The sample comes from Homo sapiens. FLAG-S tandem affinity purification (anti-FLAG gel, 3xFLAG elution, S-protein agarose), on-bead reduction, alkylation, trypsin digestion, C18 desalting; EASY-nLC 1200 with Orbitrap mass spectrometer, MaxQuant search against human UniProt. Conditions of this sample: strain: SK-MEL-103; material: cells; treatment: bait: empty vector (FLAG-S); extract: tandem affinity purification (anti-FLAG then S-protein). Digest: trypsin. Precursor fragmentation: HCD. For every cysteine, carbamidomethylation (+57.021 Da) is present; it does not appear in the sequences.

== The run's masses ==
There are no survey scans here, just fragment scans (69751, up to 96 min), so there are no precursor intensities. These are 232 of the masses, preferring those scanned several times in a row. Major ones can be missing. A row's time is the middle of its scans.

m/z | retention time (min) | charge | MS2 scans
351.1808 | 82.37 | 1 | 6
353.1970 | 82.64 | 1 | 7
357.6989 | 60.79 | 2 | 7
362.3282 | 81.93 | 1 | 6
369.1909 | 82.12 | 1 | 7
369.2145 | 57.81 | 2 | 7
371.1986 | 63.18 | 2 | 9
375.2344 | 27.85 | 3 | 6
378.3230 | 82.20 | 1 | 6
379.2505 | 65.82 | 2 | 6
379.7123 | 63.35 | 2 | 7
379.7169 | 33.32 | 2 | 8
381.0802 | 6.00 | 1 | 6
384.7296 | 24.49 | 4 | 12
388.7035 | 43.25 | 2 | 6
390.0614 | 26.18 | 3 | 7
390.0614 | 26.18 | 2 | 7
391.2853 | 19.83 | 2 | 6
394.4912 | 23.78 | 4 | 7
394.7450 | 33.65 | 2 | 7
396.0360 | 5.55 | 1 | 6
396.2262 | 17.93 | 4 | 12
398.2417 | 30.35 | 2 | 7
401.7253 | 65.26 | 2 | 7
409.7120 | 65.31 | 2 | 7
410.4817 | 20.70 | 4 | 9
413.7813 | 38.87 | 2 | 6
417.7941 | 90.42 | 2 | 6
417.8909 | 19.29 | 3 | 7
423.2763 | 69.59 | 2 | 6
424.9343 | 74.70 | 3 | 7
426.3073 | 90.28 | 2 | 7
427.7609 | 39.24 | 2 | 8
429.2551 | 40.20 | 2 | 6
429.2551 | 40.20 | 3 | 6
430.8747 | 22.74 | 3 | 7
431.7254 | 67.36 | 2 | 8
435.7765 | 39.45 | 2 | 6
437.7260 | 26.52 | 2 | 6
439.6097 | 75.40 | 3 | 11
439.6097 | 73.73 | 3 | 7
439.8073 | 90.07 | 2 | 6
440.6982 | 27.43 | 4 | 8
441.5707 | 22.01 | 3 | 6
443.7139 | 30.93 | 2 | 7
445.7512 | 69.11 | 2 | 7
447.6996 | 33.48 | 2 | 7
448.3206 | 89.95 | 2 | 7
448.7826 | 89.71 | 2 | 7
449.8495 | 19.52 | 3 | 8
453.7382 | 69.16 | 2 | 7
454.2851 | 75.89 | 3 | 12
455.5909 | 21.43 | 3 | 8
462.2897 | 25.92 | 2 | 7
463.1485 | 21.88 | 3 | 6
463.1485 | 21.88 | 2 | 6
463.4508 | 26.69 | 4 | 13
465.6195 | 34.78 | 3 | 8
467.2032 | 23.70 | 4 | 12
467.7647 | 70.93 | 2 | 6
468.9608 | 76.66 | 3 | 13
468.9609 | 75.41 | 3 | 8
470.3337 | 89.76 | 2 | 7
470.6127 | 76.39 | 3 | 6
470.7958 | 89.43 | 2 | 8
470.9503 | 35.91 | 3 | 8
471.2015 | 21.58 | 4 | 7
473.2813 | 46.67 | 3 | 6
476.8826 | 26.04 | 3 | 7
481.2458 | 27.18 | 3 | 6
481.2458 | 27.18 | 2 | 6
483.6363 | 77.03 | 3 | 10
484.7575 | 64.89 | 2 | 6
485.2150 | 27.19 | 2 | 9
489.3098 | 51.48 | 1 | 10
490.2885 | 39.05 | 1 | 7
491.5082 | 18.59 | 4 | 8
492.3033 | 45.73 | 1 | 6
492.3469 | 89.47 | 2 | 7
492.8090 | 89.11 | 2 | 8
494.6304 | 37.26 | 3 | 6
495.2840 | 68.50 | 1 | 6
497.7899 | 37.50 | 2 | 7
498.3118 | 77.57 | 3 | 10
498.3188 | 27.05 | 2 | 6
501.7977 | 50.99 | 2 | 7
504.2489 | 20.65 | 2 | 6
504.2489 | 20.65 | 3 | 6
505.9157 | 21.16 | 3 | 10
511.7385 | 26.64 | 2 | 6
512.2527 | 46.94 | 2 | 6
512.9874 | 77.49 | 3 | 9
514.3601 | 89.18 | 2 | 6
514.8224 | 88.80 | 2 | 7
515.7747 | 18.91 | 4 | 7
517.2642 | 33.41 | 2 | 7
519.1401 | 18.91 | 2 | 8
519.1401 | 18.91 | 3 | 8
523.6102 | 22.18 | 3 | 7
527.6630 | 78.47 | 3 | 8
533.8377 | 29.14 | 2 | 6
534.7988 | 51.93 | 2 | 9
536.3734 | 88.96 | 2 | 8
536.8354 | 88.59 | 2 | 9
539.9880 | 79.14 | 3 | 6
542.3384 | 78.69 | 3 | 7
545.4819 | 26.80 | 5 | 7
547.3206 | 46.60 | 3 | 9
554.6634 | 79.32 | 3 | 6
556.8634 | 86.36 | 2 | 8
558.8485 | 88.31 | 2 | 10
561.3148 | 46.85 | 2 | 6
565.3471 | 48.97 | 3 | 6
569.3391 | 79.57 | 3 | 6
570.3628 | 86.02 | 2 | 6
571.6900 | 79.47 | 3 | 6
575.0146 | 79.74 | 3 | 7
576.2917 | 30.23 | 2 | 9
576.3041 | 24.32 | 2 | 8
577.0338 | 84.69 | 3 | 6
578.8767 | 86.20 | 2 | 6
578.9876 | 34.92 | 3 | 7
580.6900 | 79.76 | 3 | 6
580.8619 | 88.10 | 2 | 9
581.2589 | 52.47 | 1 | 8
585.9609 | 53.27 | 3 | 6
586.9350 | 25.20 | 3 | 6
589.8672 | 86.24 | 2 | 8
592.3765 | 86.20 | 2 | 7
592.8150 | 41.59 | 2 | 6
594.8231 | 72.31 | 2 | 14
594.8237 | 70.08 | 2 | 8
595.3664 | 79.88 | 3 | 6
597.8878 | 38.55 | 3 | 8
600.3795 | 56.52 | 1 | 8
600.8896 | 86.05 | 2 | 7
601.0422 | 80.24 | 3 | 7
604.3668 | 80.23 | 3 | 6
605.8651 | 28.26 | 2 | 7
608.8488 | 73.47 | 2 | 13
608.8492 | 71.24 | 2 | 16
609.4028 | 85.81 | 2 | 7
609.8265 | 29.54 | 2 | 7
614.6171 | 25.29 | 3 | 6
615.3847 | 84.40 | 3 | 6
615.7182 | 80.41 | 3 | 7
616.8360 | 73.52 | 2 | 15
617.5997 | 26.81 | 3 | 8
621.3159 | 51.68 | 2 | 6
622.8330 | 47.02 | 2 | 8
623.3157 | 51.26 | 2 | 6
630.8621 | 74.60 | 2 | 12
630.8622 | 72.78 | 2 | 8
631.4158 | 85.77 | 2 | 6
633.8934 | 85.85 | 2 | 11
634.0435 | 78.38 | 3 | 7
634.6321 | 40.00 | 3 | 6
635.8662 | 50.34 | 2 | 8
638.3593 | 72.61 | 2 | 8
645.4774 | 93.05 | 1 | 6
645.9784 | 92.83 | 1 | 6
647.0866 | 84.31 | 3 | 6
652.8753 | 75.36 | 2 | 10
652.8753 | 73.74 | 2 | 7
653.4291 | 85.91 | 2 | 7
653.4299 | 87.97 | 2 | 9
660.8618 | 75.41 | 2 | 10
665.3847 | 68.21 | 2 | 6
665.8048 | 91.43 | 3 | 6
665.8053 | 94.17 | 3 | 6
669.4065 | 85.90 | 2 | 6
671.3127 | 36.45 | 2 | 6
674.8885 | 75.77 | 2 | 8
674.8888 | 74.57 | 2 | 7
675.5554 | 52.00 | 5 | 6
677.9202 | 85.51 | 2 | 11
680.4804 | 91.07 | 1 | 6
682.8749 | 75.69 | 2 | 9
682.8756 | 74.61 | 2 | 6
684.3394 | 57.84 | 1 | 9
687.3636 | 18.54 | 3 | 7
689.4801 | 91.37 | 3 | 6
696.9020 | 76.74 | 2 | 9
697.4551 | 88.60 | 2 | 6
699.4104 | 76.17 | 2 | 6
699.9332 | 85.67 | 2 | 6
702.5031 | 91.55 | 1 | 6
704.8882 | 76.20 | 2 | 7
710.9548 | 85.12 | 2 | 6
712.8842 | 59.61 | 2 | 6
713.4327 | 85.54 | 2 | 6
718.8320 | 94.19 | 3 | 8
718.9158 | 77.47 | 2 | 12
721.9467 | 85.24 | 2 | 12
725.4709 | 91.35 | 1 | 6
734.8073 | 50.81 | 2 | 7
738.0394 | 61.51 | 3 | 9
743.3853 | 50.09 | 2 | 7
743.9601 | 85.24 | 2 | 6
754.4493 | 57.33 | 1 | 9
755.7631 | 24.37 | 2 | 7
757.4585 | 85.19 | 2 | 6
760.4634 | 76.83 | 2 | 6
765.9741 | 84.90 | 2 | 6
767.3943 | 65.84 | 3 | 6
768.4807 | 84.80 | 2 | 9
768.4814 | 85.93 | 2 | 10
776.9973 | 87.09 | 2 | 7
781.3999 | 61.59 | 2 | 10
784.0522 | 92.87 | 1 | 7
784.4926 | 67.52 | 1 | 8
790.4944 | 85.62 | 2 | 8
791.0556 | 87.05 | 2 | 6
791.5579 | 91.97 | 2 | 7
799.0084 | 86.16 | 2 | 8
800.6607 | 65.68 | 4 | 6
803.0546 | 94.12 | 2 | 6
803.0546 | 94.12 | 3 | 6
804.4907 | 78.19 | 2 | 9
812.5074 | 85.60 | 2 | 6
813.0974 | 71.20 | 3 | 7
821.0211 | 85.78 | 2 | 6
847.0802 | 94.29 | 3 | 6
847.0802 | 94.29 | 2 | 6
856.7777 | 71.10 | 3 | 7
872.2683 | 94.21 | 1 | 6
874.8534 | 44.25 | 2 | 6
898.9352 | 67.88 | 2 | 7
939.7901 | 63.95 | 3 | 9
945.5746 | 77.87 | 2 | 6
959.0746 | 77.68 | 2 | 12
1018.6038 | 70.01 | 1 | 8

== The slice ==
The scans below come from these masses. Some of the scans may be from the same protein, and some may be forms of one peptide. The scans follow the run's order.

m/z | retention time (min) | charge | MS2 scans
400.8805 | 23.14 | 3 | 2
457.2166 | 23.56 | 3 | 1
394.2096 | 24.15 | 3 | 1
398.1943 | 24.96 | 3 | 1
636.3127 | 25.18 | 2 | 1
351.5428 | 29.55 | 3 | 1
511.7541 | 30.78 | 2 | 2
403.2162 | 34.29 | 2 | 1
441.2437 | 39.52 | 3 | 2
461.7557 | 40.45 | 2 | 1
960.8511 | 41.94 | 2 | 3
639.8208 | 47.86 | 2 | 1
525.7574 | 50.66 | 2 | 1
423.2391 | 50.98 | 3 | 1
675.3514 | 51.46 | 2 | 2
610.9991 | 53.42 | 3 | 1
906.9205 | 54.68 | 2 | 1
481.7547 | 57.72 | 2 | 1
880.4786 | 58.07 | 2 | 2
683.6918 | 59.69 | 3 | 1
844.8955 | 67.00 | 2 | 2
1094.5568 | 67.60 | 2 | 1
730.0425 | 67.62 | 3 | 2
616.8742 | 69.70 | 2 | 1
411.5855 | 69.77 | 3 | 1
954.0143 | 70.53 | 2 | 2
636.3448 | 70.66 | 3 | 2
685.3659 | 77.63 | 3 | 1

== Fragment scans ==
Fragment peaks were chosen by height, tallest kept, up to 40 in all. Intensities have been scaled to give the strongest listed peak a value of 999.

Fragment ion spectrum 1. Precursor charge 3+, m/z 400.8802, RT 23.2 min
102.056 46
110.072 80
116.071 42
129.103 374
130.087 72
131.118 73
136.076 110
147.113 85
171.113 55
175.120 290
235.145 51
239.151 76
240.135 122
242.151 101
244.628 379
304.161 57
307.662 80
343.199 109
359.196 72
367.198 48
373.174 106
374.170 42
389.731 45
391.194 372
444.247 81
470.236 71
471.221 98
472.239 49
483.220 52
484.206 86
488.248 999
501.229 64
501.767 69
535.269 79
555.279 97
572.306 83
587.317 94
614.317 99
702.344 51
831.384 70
Peptide: IQKEDVPSER
Confidence: 99%
From: Alpha-S1-casein (CSN1S1, P02662, Bos taurus), a common contaminant
Peak labels: 102.056 -> imm(E); 175.120 -> y1; 242.151 -> b2; 244.628 -> y4 2+; 304.161 -> y2; 307.662 -> b5 2+; 373.174 -> internal-KED; 374.170 -> y3-NH3; 391.194 -> y3; 470.236 -> y4-H2O; 471.221 -> y4-NH3; 472.239 -> internal-KEDV; 488.248 -> y4; 501.229 -> internal-QKED; 535.269 -> y9-H2O 2+; 587.317 -> y5; 614.317 -> b5; 702.344 -> y6; 831.384 -> y7

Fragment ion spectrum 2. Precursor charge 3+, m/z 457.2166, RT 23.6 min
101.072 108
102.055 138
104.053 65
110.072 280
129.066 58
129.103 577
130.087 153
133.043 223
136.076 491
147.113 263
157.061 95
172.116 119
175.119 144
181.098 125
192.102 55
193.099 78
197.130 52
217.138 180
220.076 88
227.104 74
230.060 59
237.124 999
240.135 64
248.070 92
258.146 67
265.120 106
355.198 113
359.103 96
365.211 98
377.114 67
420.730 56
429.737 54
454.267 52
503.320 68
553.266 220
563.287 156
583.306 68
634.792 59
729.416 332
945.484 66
Peptide: unidentified

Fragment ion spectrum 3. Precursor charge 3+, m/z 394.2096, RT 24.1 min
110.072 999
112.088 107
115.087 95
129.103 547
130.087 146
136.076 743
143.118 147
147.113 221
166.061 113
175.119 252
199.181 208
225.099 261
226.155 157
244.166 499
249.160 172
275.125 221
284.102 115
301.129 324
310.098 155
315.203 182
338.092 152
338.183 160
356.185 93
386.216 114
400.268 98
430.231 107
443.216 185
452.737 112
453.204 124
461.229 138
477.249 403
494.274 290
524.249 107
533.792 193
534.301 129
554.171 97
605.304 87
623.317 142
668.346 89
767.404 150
Peptide: IYHSHIDAPK
Confidence: 99%
From: Ceruloplasmin (CP, P00450)
Peak labels: 110.072 -> imm(H); 129.103 -> y1-H2O; 130.087 -> y1-NH3; 136.076 -> imm(Y); 147.113 -> y1; 226.155 -> y2-H2O; 244.166 -> y2; 249.160 -> a2; 315.203 -> y3; 338.183 -> internal-SHI; 386.216 -> a3; 430.231 -> y4; 452.737 -> y8 2+; 767.404 -> y7

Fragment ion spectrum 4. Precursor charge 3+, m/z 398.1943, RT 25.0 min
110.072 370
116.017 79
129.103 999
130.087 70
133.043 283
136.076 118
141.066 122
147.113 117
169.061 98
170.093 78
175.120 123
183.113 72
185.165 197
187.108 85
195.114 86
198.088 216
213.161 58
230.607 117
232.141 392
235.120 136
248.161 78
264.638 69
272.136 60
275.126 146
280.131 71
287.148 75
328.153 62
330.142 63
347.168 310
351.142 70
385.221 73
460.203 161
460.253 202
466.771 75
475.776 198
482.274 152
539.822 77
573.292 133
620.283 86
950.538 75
Peptide: HHANLCLN(deam)GR
Confidence: 99%
From: Fibrillin-2 (FBN2, P35556)
Peak labels: 110.072 -> imm(H); 133.043 -> imm(C(cam)); 175.120 -> y1; 230.607 -> b4 2+; 232.141 -> y2; 275.126 -> b2; 287.148 -> b5 2+; 328.153 -> b3-H2O; 330.142 -> y3-NH3; 347.168 -> y3; 460.203 -> b4; 460.253 -> y4; 573.292 -> b5; 620.283 -> y5

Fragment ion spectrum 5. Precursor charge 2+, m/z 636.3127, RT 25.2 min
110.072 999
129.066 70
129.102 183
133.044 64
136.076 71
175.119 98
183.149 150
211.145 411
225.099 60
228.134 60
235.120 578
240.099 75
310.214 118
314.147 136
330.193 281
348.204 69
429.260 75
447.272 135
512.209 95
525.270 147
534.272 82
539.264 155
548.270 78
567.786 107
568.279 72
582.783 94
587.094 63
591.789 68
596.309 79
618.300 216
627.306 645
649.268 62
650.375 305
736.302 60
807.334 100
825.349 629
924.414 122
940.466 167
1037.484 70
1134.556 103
Peptide: HPLVPNQGDHSA
Confidence: 99%
From: Angiomotin (AMOT, Q4VCS5)
Peak labels: 110.072 -> imm(H); 183.149 -> internal-PL-CO; 211.145 -> internal-PL; 225.099 -> internal-HS; 235.120 -> b2; 310.214 -> internal-PLV; 314.147 -> y3; 330.193 -> b3-H2O; 348.204 -> b3; 429.260 -> b4-H2O; 447.272 -> b4; 512.209 -> internal-PNQGD; 539.264 -> b10-H2O 2+; 548.270 -> b10 2+; 567.786 -> y11 2+; 582.783 -> b11-H2O 2+; 591.789 -> b11 2+; 627.306 -> parent-H2O 2+; 649.268 -> internal-PNQGDH; 807.334 -> y8-H2O; 825.349 -> y8; 924.414 -> y9; 940.466 -> b9-H2O; 1134.556 -> y11

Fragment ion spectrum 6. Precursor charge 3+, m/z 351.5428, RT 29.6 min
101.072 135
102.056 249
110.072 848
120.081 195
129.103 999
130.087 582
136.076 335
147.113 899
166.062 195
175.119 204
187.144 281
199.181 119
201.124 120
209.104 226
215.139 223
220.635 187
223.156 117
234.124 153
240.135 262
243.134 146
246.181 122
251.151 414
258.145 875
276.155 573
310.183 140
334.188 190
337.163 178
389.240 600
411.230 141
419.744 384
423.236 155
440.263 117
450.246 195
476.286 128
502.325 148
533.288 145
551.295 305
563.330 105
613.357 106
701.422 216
Peptide: TLHAQIIEK
Confidence: 99%
From: Angiomotin (AMOT, Q4VCS5)
Peak labels: 101.072 -> imm(Q); 102.056 -> imm(E); 110.072 -> imm(H); 129.103 -> y1-H2O; 130.087 -> y1-NH3; 147.113 -> y1; 187.144 -> a2; 209.104 -> internal-HA; 215.139 -> b2; 223.156 -> internal-LH-CO; 243.134 -> internal-IE; 251.151 -> internal-LH; 258.145 -> y2-H2O; 276.155 -> y2; 334.188 -> b3-H2O; 337.163 -> internal-HAQ; 389.240 -> y3; 411.230 -> y7-NH3 2+; 419.744 -> y7 2+; 423.236 -> b4; 450.246 -> internal-LHAQ; 476.286 -> y8 2+; 502.325 -> y4; 533.288 -> b5-H2O; 551.295 -> b5; 613.357 -> y5-NH3; 701.422 -> y6

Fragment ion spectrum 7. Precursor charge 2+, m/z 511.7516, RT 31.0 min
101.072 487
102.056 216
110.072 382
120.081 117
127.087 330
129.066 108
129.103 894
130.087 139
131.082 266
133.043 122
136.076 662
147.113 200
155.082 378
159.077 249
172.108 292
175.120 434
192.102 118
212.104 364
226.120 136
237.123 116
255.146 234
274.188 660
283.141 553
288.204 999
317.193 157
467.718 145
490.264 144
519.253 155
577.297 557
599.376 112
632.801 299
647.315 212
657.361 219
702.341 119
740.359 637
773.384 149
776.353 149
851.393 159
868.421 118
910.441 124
Peptide: (+26)-AGQYSSDLR
Confidence: 85%
From: Complement C3 (C3, Q2UVX4, Bos taurus), a common contaminant
Peak labels: 101.072 -> imm(Q); 127.087 -> a2; 136.076 -> imm(Y); 155.082 -> b2; 175.120 -> y1; 237.123 -> y4-NH3 2+; 255.146 -> a3; 283.141 -> b3; 288.204 -> y2; 490.264 -> y4; 577.297 -> y5; 740.359 -> y6; 851.393 -> y7-NH3; 868.421 -> y7

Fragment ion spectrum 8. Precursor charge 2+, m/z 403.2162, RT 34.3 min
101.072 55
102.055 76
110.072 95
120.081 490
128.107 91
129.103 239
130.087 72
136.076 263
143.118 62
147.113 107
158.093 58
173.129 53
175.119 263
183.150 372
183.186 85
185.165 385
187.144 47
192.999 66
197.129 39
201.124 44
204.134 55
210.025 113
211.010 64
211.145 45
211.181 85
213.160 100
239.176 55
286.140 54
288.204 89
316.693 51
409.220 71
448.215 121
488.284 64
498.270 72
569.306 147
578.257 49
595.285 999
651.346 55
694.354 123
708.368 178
Peptide: PIGEFSR
Confidence: 90%
From: High affinity cationic amino acid transporter 1 (SLC7A1, P30825)
Peak labels: 102.055 -> imm(E); 120.081 -> imm(F); 158.093 -> y1-NH3; 175.119 -> y1; 183.150 -> a2; 211.145 -> b2; 409.220 -> y3; 578.257 -> y5-NH3; 595.285 -> y5; 708.368 -> y6

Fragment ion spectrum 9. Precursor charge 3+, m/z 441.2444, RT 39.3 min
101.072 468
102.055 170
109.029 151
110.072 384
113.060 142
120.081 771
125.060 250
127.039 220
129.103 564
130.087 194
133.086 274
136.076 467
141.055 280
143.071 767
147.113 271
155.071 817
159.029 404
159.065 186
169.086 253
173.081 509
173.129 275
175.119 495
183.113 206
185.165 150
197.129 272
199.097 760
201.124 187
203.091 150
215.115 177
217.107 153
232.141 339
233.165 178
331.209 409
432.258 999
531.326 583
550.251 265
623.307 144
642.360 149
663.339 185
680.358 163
Peptide: KYEELQVTVGR
Confidence: 99%
From: Keratin, type II cytoskeletal 2 epidermal (KRT2, P35908) (or a close relative), a common contaminant
Peak labels: 101.072 -> imm(Q); 102.055 -> imm(E); 136.076 -> imm(Y); 175.119 -> y1; 215.115 -> y2-NH3; 232.141 -> y2; 331.209 -> y3; 432.258 -> y4; 531.326 -> y5; 550.251 -> b4; 642.360 -> y6-NH3; 663.339 -> b5

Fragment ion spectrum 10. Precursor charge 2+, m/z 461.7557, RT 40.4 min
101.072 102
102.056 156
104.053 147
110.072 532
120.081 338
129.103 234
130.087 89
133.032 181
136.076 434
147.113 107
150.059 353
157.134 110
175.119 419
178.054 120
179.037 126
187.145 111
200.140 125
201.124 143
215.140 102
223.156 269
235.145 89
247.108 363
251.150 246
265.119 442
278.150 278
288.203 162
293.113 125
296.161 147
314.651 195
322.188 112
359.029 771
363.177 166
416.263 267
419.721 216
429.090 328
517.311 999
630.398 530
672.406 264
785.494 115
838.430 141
Peptide: EYITQLR
Confidence: 98%
From: Complement C3 (C3, Q2UVX4, Bos taurus), a common contaminant
Peak labels: 101.072 -> imm(Q); 102.056 -> a1; 136.076 -> imm(Y); 175.119 -> y1; 265.119 -> a2; 288.203 -> y2; 293.113 -> b2; 416.263 -> y3; 517.311 -> y4; 630.398 -> y5

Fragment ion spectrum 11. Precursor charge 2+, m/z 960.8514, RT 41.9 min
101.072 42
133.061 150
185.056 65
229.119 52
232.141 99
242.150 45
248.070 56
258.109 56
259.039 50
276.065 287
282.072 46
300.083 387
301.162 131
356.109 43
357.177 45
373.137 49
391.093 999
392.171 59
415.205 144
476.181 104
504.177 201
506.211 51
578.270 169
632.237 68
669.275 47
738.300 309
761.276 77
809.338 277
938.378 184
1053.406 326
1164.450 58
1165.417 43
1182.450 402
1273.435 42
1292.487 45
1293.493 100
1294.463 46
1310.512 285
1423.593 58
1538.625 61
Peptide: none found

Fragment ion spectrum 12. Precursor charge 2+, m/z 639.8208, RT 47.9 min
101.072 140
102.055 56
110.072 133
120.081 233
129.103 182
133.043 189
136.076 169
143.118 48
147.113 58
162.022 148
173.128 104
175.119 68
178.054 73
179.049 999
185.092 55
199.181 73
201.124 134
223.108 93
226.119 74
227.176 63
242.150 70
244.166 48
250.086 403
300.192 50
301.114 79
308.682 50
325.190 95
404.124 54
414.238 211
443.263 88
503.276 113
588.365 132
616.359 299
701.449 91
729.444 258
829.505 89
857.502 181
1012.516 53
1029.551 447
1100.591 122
Peptide: RAQFILQGDAC
Confidence: 99%
From: Complement C3 (C3, Q2UVX4, Bos taurus), a common contaminant
Peak labels: 101.072 -> imm(Q); 120.081 -> imm(F); 133.043 -> imm(C(cam)); 179.049 -> y1; 199.181 -> internal-IL-CO; 227.176 -> internal-IL; 242.150 -> internal-LQ; 250.086 -> y2; 301.114 -> internal-QGD; 308.682 -> b5 2+; 404.124 -> y4-H2O; 503.276 -> b4; 588.365 -> a5; 616.359 -> b5; 701.449 -> a6; 729.444 -> b6; 829.505 -> a7; 857.502 -> b7; 1012.516 -> b9-NH3; 1029.551 -> b9; 1100.591 -> b10

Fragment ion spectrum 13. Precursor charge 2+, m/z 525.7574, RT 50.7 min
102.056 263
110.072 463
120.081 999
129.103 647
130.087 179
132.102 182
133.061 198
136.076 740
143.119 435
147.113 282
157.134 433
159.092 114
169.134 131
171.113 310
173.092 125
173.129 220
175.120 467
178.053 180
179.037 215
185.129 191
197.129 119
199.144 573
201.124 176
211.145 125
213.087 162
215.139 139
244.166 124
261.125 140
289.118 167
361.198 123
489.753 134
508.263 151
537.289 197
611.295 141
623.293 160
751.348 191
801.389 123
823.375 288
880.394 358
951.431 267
Peptide: VAEQDFWR
Confidence: 99%
From: TRAF-type zinc finger domain-containing protein 1 (TRAFD1, O14545)
Peak labels: 102.056 -> imm(E); 120.081 -> imm(F); 143.119 -> a2; 159.092 -> imm(W); 171.113 -> b2; 175.120 -> y1; 361.198 -> y2; 508.263 -> y3; 623.293 -> y4; 751.348 -> y5; 880.394 -> y6; 951.431 -> y7

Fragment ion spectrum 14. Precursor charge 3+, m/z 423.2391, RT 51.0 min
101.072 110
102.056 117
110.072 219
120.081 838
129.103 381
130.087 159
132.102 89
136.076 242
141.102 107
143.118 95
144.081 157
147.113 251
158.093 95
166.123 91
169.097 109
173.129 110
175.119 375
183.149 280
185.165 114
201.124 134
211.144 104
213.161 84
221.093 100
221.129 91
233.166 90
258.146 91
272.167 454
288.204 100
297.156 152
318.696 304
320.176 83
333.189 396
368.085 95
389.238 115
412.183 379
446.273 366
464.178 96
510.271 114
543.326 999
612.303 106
Peptide: PAQDISLPLSAR
Confidence: 99%
From: Angiomotin (AMOT, Q4VCS5)
Peak labels: 101.072 -> imm(Q); 141.102 -> a2; 158.093 -> y1-NH3; 169.097 -> b2; 173.129 -> internal-IS-CO; 175.119 -> y1; 183.149 -> internal-LP-CO; 201.124 -> internal-IS; 211.144 -> internal-LP; 272.167 -> y5 2+; 297.156 -> b3; 333.189 -> y3; 412.183 -> b4; 446.273 -> y4; 543.326 -> y5; 612.303 -> b6

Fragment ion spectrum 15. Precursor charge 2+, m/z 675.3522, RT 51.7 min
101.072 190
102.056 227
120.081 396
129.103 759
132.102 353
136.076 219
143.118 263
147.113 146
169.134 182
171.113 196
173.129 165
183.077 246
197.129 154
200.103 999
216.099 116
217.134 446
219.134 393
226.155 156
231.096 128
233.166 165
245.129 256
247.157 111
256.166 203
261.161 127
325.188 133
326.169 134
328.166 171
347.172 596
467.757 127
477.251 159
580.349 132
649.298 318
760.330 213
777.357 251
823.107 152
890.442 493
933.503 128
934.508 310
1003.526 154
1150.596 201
Peptide: AQFILQGDACVK
Confidence: 99%
From: Complement C3 (C3, Q2UVX4, Bos taurus), a common contaminant
Peak labels: 101.072 -> imm(Q); 120.081 -> imm(F); 129.103 -> y1-H2O; 147.113 -> y1; 183.077 -> b2-NH3; 200.103 -> b2; 233.166 -> internal-FI-CO; 261.161 -> internal-FI; 347.172 -> b3; 477.251 -> y4; 649.298 -> y6; 760.330 -> y7-NH3; 777.357 -> y7; 890.442 -> y8; 1003.526 -> y9; 1150.596 -> y10

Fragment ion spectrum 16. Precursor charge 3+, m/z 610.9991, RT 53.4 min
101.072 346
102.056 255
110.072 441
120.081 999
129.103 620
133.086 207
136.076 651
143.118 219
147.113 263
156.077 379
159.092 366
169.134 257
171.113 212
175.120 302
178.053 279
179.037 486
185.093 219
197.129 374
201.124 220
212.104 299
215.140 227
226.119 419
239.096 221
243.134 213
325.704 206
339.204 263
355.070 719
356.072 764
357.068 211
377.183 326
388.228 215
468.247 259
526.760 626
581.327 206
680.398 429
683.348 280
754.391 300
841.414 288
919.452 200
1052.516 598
Peptide: VPQLEIVPNSAEERLH
Confidence: 90%
From: Alpha-S1-casein (CSN1S1, P02662, Bos taurus), a common contaminant
Peak labels: 101.072 -> imm(Q); 102.056 -> imm(E); 110.072 -> imm(H); 156.077 -> y1; 169.134 -> a2; 197.129 -> b2; 339.204 -> internal-PQL; 468.247 -> internal-PQLE; 526.760 -> y9 2+; 581.327 -> internal-PQLEI; 680.398 -> b6; 683.348 -> y5; 754.391 -> y6; 841.414 -> y7; 1052.516 -> y9

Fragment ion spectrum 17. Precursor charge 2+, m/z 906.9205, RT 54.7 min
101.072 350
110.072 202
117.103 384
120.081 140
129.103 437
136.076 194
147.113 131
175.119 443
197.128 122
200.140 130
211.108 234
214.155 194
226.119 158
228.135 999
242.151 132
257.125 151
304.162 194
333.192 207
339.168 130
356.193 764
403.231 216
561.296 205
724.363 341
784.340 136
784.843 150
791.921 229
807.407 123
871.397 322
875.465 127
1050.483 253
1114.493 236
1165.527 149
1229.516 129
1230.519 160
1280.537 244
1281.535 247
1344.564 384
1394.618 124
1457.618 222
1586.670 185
Peptide: VQQIDDGWM(ox)YGTVER
Confidence: 99%
From: LIM and SH3 domain protein 1 (LASP1, Q14847)
Peak labels: 101.072 -> imm(Q); 136.076 -> imm(Y); 175.119 -> y1; 200.140 -> a2; 211.108 -> b2-NH3; 214.155 -> internal-QI-CO; 228.135 -> b2; 242.151 -> internal-QI; 257.125 -> internal-QQ; 304.162 -> y2; 339.168 -> b3-NH3; 356.193 -> b3; 403.231 -> y3; 561.296 -> y5; 724.363 -> y6; 784.340 -> y13-H2O 2+; 784.843 -> y13-NH3 2+; 871.397 -> y7; 1114.493 -> y9; 1165.527 -> y10-CH4SO; 1229.516 -> y10; 1230.519 -> y10 iso1; 1344.564 -> y11

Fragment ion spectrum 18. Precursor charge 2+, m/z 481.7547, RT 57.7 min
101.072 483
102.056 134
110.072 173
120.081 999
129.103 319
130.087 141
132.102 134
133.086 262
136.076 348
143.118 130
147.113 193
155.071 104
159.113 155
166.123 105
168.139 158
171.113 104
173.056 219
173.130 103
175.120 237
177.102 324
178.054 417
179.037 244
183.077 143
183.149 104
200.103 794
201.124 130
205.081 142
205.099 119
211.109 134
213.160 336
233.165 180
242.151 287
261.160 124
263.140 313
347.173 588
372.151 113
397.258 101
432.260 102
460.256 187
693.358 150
Peptide: AQFILQGDA
Confidence: 98%
From: Complement C3 (C3, Q2UVX4, Bos taurus), a common contaminant
Peak labels: 101.072 -> imm(Q); 120.081 -> imm(F); 183.077 -> b2-NH3; 200.103 -> b2; 205.081 -> y2; 347.173 -> b3; 372.151 -> y4-H2O; 432.260 -> a4; 460.256 -> b4

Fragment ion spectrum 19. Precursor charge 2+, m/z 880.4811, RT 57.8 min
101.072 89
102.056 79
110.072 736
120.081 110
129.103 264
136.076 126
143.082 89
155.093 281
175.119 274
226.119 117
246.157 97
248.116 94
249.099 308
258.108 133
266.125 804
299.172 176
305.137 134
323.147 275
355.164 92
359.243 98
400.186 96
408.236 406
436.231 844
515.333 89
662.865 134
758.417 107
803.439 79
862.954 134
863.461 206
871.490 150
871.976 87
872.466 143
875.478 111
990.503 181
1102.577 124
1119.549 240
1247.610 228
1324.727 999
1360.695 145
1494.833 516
Peptide: HQGLPQEVLNENLLR
Confidence: 99%
From: Alpha-S1-casein (CSN1S1, P02662, Bos taurus), a common contaminant
Peak labels: 101.072 -> imm(Q); 102.056 -> imm(E); 110.072 -> imm(H); 175.119 -> y1; 226.119 -> internal-PQ; 248.116 -> b2-H2O; 249.099 -> b2-NH3; 258.108 -> internal-QE; 266.125 -> b2; 299.172 -> internal-QGL; 305.137 -> b3-H2O; 323.147 -> b3; 355.164 -> internal-PQE; 408.236 -> a4; 436.231 -> b4; 515.333 -> y4; 662.865 -> y11 2+; 758.417 -> y6; 803.439 -> y14-NH3 2+; 1324.727 -> y11; 1494.833 -> y13
Probable co-eluting peptide: AAAGELQEDSGLCVLAR [z=2] - 143.082 -> b2; 246.157 -> y2; 359.243 -> y3; 400.186 -> b5; 875.478 -> y8; 990.503 -> y9; 1119.549 -> y10; 1247.610 -> y11; 1360.695 -> y12

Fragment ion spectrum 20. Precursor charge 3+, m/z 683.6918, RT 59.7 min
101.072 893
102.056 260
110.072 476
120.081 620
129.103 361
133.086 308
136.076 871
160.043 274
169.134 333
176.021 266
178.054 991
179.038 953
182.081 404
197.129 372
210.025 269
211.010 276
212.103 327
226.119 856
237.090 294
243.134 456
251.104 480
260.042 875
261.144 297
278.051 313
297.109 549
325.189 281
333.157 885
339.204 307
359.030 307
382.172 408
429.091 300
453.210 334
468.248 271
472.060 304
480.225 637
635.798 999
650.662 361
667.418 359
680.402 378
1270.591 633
Compared with scan 16, this peptide measures about 218.08 Da heavier. Shared peaks include scan 16's b2 and b6. Shifted by that mass, divided by the ion's charge: scan 16's y9 to 1270.591 (y11 here), y9 2+ to 635.798 (y11 2+ here).
Peptide: VPQLEIVPNSAEERLHSM
Confidence: 85%
From: Alpha-S1-casein (CSN1S1, P02662, Bos taurus), a common contaminant
Peak labels: 101.072 -> imm(Q); 102.056 -> imm(E); 110.072 -> imm(H); 169.134 -> a2; 197.129 -> b2; 237.090 -> y2; 325.189 -> b3; 635.798 -> y11 2+; 650.662 -> y17 3+; 680.402 -> b6; 1270.591 -> y11

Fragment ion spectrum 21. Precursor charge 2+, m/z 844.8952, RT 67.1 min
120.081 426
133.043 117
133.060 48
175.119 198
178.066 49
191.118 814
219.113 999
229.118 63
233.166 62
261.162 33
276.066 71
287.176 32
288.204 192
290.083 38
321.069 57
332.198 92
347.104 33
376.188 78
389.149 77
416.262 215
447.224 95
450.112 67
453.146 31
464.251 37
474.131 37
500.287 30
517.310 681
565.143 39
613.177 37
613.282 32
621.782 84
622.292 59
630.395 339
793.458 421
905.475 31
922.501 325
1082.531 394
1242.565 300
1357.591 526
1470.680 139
Compared with scan 10, the neutral mass is about 766.28 Da heavier. Shared peaks include that scan's y1, y2, y3, y4 and y5.
Peptide: AFLDCCEYITQLR
Confidence: 99%
From: Complement C3 (C3, Q2UVX4, Bos taurus), a common contaminant
Peak labels: 120.081 -> imm(F); 133.043 -> imm(C(cam)); 175.119 -> y1; 191.118 -> a2; 219.113 -> b2; 229.118 -> internal-LD; 233.166 -> internal-FL-CO; 261.162 -> internal-FL; 276.066 -> internal-DC; 288.204 -> y2; 290.083 -> internal-CE; 321.069 -> internal-CC; 332.198 -> b3; 376.188 -> internal-FLD; 389.149 -> internal-LDC; 416.262 -> y3; 447.224 -> b4; 450.112 -> internal-CCE; 453.146 -> internal-CEY; 500.287 -> y4-NH3; 517.310 -> y4; 565.143 -> internal-DCCE; 613.177 -> internal-CCEY; 621.782 -> y9 2+; 630.395 -> y5; 793.458 -> y6; 905.475 -> y7-NH3; 922.501 -> y7; 1082.531 -> y8; 1242.565 -> y9; 1357.591 -> y10; 1470.680 -> y11

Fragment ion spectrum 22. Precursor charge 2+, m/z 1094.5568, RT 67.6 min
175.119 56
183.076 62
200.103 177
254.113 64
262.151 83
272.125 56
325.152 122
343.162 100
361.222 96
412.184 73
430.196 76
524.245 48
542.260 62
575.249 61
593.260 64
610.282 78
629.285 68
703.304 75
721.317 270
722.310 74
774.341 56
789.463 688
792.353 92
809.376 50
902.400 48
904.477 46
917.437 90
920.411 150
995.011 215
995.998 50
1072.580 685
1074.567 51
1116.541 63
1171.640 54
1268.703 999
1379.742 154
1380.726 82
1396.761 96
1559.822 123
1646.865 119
Peptide: AQPSSASYQPVPADPFAIVSR
Confidence: 99%
From: Angiomotin (AMOT, Q4VCS5)
Peak labels: 175.119 -> y1; 183.076 -> b2-NH3; 200.103 -> b2; 254.113 -> internal-PSS-H2O; 262.151 -> y2; 272.125 -> internal-PSS; 343.162 -> internal-PSSA; 361.222 -> y3; 430.196 -> internal-PSSAS; 524.245 -> b6-H2O; 542.260 -> b6; 593.260 -> internal-PSSASY; 629.285 -> b7; 774.341 -> b8-H2O; 789.463 -> y7; 792.353 -> b8; 902.400 -> b9-H2O; 920.411 -> b9; 995.011 -> y19 2+; 1072.580 -> y10; 1116.541 -> b11; 1171.640 -> y11; 1268.703 -> y12; 1379.742 -> y13-NH3; 1396.761 -> y13; 1559.822 -> y14; 1646.865 -> y15

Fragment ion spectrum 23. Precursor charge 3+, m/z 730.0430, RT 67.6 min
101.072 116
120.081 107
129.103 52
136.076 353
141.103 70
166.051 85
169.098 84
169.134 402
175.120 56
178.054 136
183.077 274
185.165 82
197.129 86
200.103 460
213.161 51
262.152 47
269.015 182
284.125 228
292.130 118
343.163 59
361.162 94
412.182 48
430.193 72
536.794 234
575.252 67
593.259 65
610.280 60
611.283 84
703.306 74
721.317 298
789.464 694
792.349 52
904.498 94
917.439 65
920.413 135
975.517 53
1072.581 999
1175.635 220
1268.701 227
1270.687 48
The same neutral mass as scan 22, in a different charge state and at about the same time. Shared peaks include scan 22's b2, b8, b9, y1, y2, y7, y10 and y12.
Peptide: AQPSSASYQPVPADPFAIVSR
Confidence: 90%
From: Angiomotin (AMOT, Q4VCS5)
Peak labels: 101.072 -> imm(Q); 120.081 -> imm(F); 136.076 -> imm(Y); 141.103 -> internal-PA-CO; 169.098 -> internal-PA; 169.134 -> internal-PV-CO; 175.120 -> y1; 183.077 -> b2-NH3; 185.165 -> internal-IV-CO; 197.129 -> internal-PV; 200.103 -> b2; 213.161 -> internal-IV; 262.152 -> y2; 284.125 -> internal-PAD; 292.130 -> internal-YQ; 343.163 -> internal-PSSA; 430.193 -> internal-PSSAS; 536.794 -> y10 2+; 593.259 -> internal-PSSASY; 611.283 -> b7-H2O; 789.464 -> y7; 792.349 -> b8; 904.498 -> y8; 920.413 -> b9; 1072.581 -> y10; 1268.701 -> y12

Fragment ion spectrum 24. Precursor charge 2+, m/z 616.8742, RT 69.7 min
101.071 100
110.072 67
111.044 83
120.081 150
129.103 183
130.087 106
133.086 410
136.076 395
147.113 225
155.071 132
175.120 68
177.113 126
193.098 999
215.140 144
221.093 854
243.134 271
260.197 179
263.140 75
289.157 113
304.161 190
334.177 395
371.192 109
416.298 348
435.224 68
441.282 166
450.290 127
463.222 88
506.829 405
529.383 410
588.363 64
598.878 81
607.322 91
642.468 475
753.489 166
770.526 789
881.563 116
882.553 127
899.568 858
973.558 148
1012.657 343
Peptide: GYLEQLLRLK
Confidence: 99%
From: Alpha-S1-casein (CSN1S1, P02662, Bos taurus), a common contaminant
Peak labels: 101.071 -> imm(Q); 129.103 -> y1-H2O; 130.087 -> y1-NH3; 136.076 -> imm(Y); 147.113 -> y1; 193.098 -> a2; 215.140 -> internal-LE-CO; 221.093 -> b2; 243.134 -> internal-LE; 260.197 -> y2; 334.177 -> b3; 371.192 -> internal-LEQ; 416.298 -> y3; 435.224 -> a4; 441.282 -> y7-H2O 2+; 450.290 -> y7 2+; 463.222 -> b4; 506.829 -> y8 2+; 529.383 -> y4; 588.363 -> y9 2+; 642.468 -> y5; 770.526 -> y6; 881.563 -> y7-H2O; 882.553 -> y7-NH3; 899.568 -> y7; 973.558 -> b8; 1012.657 -> y8

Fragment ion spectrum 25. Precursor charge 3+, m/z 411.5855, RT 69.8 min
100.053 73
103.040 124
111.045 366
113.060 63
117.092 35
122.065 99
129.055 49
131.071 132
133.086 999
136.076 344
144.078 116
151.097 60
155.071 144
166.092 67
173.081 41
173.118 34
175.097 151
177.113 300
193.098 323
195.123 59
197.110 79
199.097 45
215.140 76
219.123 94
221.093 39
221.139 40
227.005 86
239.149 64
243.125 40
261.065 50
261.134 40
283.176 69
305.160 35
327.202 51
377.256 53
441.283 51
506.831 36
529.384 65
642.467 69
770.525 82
Same neutral mass as scan 24, in a different charge state and at about the same time. Recurring here: scan 24's b2, y4, y5, y6 and y8 2+.
Peptide: GYLEQLLRLK
Confidence: 70%
From: Alpha-S1-casein (CSN1S1, P02662, Bos taurus), a common contaminant, if the peptide is right
Peak labels: 136.076 -> imm(Y); 193.098 -> a2; 221.093 -> b2; 377.256 -> y6-NH3 2+; 441.283 -> y7-H2O 2+; 506.831 -> y8 2+; 529.384 -> y4; 642.467 -> y5; 770.525 -> y6

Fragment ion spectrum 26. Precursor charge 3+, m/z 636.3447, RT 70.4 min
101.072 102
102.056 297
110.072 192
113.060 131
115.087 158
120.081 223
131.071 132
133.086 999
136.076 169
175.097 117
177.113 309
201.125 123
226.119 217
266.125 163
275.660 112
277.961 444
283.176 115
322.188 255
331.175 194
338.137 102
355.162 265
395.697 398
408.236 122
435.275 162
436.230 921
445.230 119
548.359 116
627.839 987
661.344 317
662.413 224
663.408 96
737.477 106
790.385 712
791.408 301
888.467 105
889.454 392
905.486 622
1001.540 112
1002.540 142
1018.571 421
Compared with scan 19, the neutral mass is about 147.06 Da heavier. Recurring here: scan 19's b2 and b4. Shifted by that mass: that scan's y1 to 322.188 (y2 here), y6 to 905.486 (y7 here).
Peptide: HQGLPQEVLNENLLRF
Confidence: 99%
From: Alpha-S1-casein (CSN1S1, P02662, Bos taurus), a common contaminant
Peak labels: 101.072 -> imm(Q); 102.056 -> imm(E); 110.072 -> imm(H); 120.081 -> imm(F); 226.119 -> internal-PQ; 266.125 -> b2; 322.188 -> y2; 331.175 -> b6 2+; 355.162 -> internal-PQE; 395.697 -> b7 2+; 408.236 -> a4; 435.275 -> y3; 436.230 -> b4; 445.230 -> b8 2+; 548.359 -> y4; 661.344 -> b6; 790.385 -> b7; 888.467 -> y7-NH3; 889.454 -> b8; 905.486 -> y7; 1001.540 -> y8-NH3; 1002.540 -> b9; 1018.571 -> y8

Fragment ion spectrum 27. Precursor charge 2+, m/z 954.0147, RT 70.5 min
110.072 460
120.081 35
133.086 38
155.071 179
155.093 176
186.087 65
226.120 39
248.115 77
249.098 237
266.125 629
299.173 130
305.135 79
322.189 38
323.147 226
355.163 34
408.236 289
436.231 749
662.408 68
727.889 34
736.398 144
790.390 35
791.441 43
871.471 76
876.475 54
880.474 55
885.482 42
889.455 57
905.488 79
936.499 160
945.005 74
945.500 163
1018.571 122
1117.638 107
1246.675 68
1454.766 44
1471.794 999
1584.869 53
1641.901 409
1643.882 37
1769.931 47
Same neutral mass as scan 26, in a different charge state and at about the same time. Recurring here: that scan's b2, b4, b7, b8, y2, y7 and y8.
Peptide: HQGLPQEVLNENLLRF
Confidence: 99%
From: Alpha-S1-casein (CSN1S1, P02662, Bos taurus), a common contaminant
Peak labels: 110.072 -> imm(H); 120.081 -> imm(F); 186.087 -> internal-QG; 226.120 -> internal-PQ; 248.115 -> b2-H2O; 249.098 -> b2-NH3; 266.125 -> b2; 299.173 -> internal-QGL; 305.135 -> b3-H2O; 322.189 -> y2; 323.147 -> b3; 355.163 -> internal-PQE; 408.236 -> a4; 436.231 -> b4; 727.889 -> y12-NH3 2+; 736.398 -> y12 2+; 790.390 -> b7; 791.441 -> y6; 871.471 -> b15 2+; 876.475 -> y15-H2O 2+; 885.482 -> y15 2+; 889.455 -> b8; 905.488 -> y7; 945.005 -> parent-H2O 2+; 945.500 -> parent-NH3 2+; 1018.571 -> y8; 1117.638 -> y9; 1246.675 -> y10; 1471.794 -> y12; 1584.869 -> y13; 1641.901 -> y14

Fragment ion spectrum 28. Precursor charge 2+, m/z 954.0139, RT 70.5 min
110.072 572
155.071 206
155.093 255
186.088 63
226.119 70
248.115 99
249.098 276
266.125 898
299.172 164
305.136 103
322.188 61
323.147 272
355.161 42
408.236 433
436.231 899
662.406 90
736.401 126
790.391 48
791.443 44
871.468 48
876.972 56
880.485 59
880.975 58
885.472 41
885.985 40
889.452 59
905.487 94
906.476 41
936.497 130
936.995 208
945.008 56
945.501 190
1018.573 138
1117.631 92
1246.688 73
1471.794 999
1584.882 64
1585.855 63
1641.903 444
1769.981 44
Same neutral mass as scan 26, in a different charge state and at about the same time. The peaks in common include that scan's b2, b4, b7, b8, y2, y7 and y8.
Peptide: HQGLPQEVLNENLLRF
Confidence: 99%
From: Alpha-S1-casein (CSN1S1, P02662, Bos taurus), a common contaminant
Peak labels: 110.072 -> imm(H); 186.088 -> internal-QG; 226.119 -> internal-PQ; 248.115 -> b2-H2O; 249.098 -> b2-NH3; 266.125 -> b2; 299.172 -> internal-QGL; 305.136 -> b3-H2O; 322.188 -> y2; 323.147 -> b3; 355.161 -> internal-PQE; 408.236 -> a4; 436.231 -> b4; 662.406 -> y5; 736.401 -> y12 2+; 790.391 -> b7; 791.443 -> y6; 871.468 -> b15 2+; 876.972 -> y15-NH3 2+; 885.472 -> y15 2+; 889.452 -> b8; 905.487 -> y7; 945.008 -> parent-H2O 2+; 945.501 -> parent-NH3 2+; 1018.573 -> y8; 1117.631 -> y9; 1246.688 -> y10; 1471.794 -> y12; 1584.882 -> y13; 1585.855 -> b14; 1641.903 -> y14; 1769.981 -> y15

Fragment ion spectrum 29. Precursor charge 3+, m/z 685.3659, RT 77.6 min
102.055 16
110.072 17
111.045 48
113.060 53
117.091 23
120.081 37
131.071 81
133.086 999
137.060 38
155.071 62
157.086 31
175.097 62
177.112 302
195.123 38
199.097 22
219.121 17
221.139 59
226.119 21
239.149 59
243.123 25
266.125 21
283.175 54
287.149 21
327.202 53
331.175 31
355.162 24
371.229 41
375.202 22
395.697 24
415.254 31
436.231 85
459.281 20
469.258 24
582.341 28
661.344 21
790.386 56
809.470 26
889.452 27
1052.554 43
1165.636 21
Compared with scan 27, the neutral mass is about 147.06 Da heavier. Shared peaks include scan 27's b2, b4, b7 and b8. Moved by the same mass: that scan's y2 to 469.258 (y3 here), y7 to 1052.554 (y8 here), y8 to 1165.636 (y9 here).
Peptide: HQGLPQEVLNENLLRFF
Confidence: 99%
From: Alpha-S1-casein (CSN1S1, P02662, Bos taurus), a common contaminant
Peak labels: 102.055 -> imm(E); 110.072 -> imm(H); 120.081 -> imm(F); 266.125 -> b2; 331.175 -> b6 2+; 395.697 -> b7 2+; 436.231 -> b4; 469.258 -> y3; 582.341 -> y4; 661.344 -> b6; 790.386 -> b7; 809.470 -> y6; 889.452 -> b8; 1052.554 -> y8; 1165.636 -> y9

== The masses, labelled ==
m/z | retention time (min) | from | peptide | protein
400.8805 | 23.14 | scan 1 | IQKEDVPSER | CSN1S1 of Bos taurus, a contaminant
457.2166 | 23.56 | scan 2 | no label | -
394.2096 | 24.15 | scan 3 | IYHSHIDAPK | CP
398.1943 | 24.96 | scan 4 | HHANLCLN(deam)GR | FBN2
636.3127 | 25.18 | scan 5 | HPLVPNQGDHSA | AMOT
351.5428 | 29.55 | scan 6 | TLHAQIIEK | AMOT
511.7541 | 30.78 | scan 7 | (+26)-AGQYSSDLR | C3 of Bos taurus, a contaminant
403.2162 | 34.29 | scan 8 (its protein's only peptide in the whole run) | PIGEFSR | SLC7A1 (rests on one peptide)
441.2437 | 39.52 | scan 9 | KYEELQVTVGR | KRT2 (or a close relative), a contaminant
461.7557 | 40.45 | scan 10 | EYITQLR | C3 of Bos taurus, a contaminant
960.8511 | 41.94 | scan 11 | no label | -
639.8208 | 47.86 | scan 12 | RAQFILQGDAC | C3 of Bos taurus, a contaminant
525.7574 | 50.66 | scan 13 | VAEQDFWR | TRAFD1
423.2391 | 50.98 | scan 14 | PAQDISLPLSAR | AMOT
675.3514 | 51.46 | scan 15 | AQFILQGDACVK | C3 of Bos taurus, a contaminant
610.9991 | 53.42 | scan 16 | VPQLEIVPNSAEERLH | CSN1S1 of Bos taurus, a contaminant
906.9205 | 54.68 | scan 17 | VQQIDDGWM(ox)YGTVER | LASP1
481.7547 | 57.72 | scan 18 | AQFILQGDA | C3 of Bos taurus, a contaminant
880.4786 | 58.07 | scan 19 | HQGLPQEVLNENLLR | CSN1S1 of Bos taurus, a contaminant
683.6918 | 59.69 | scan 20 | VPQLEIVPNSAEERLHSM | CSN1S1 of Bos taurus, a contaminant
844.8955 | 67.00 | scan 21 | AFLDCCEYITQLR | C3 of Bos taurus, a contaminant
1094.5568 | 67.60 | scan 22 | AQPSSASYQPVPADPFAIVSR | AMOT
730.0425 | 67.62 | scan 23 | AQPSSASYQPVPADPFAIVSR | AMOT
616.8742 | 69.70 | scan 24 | GYLEQLLRLK | CSN1S1 of Bos taurus, a contaminant
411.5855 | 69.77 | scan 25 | GYLEQLLRLK (uncertain) | CSN1S1 of Bos taurus, a contaminant, if the peptide is right
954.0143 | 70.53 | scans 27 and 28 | HQGLPQEVLNENLLRF | CSN1S1 of Bos taurus, a contaminant
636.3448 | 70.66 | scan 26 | HQGLPQEVLNENLLRF | CSN1S1 of Bos taurus, a contaminant
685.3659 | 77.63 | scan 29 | HQGLPQEVLNENLLRFF | CSN1S1 of Bos taurus, a contaminant

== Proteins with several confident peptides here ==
- Scans 1, 16, 19, 20, 24, 26, 27, 28 and 29: 7 peptides of Alpha-S1-casein (CSN1S1, P02662, Bos taurus), a common contaminant. These scans cover residues 23-39, 96-105, 108-117 and 121-138 of its 214 residues. Scan 25 may belong here too.
- Scans 5, 6, 14, 22 and 23: 4 peptides of Angiomotin (AMOT, Q4VCS5). These scans cover residues 292-303, 336-347, 413-433 and 750-758 of its 1084 residues.
- Scans 7, 10, 12, 15, 18 and 21: 6 peptides of Complement C3 (C3, Q2UVX4, Bos taurus), a common contaminant. These scans cover residues 681-689 and 708-733 of its 1661 residues.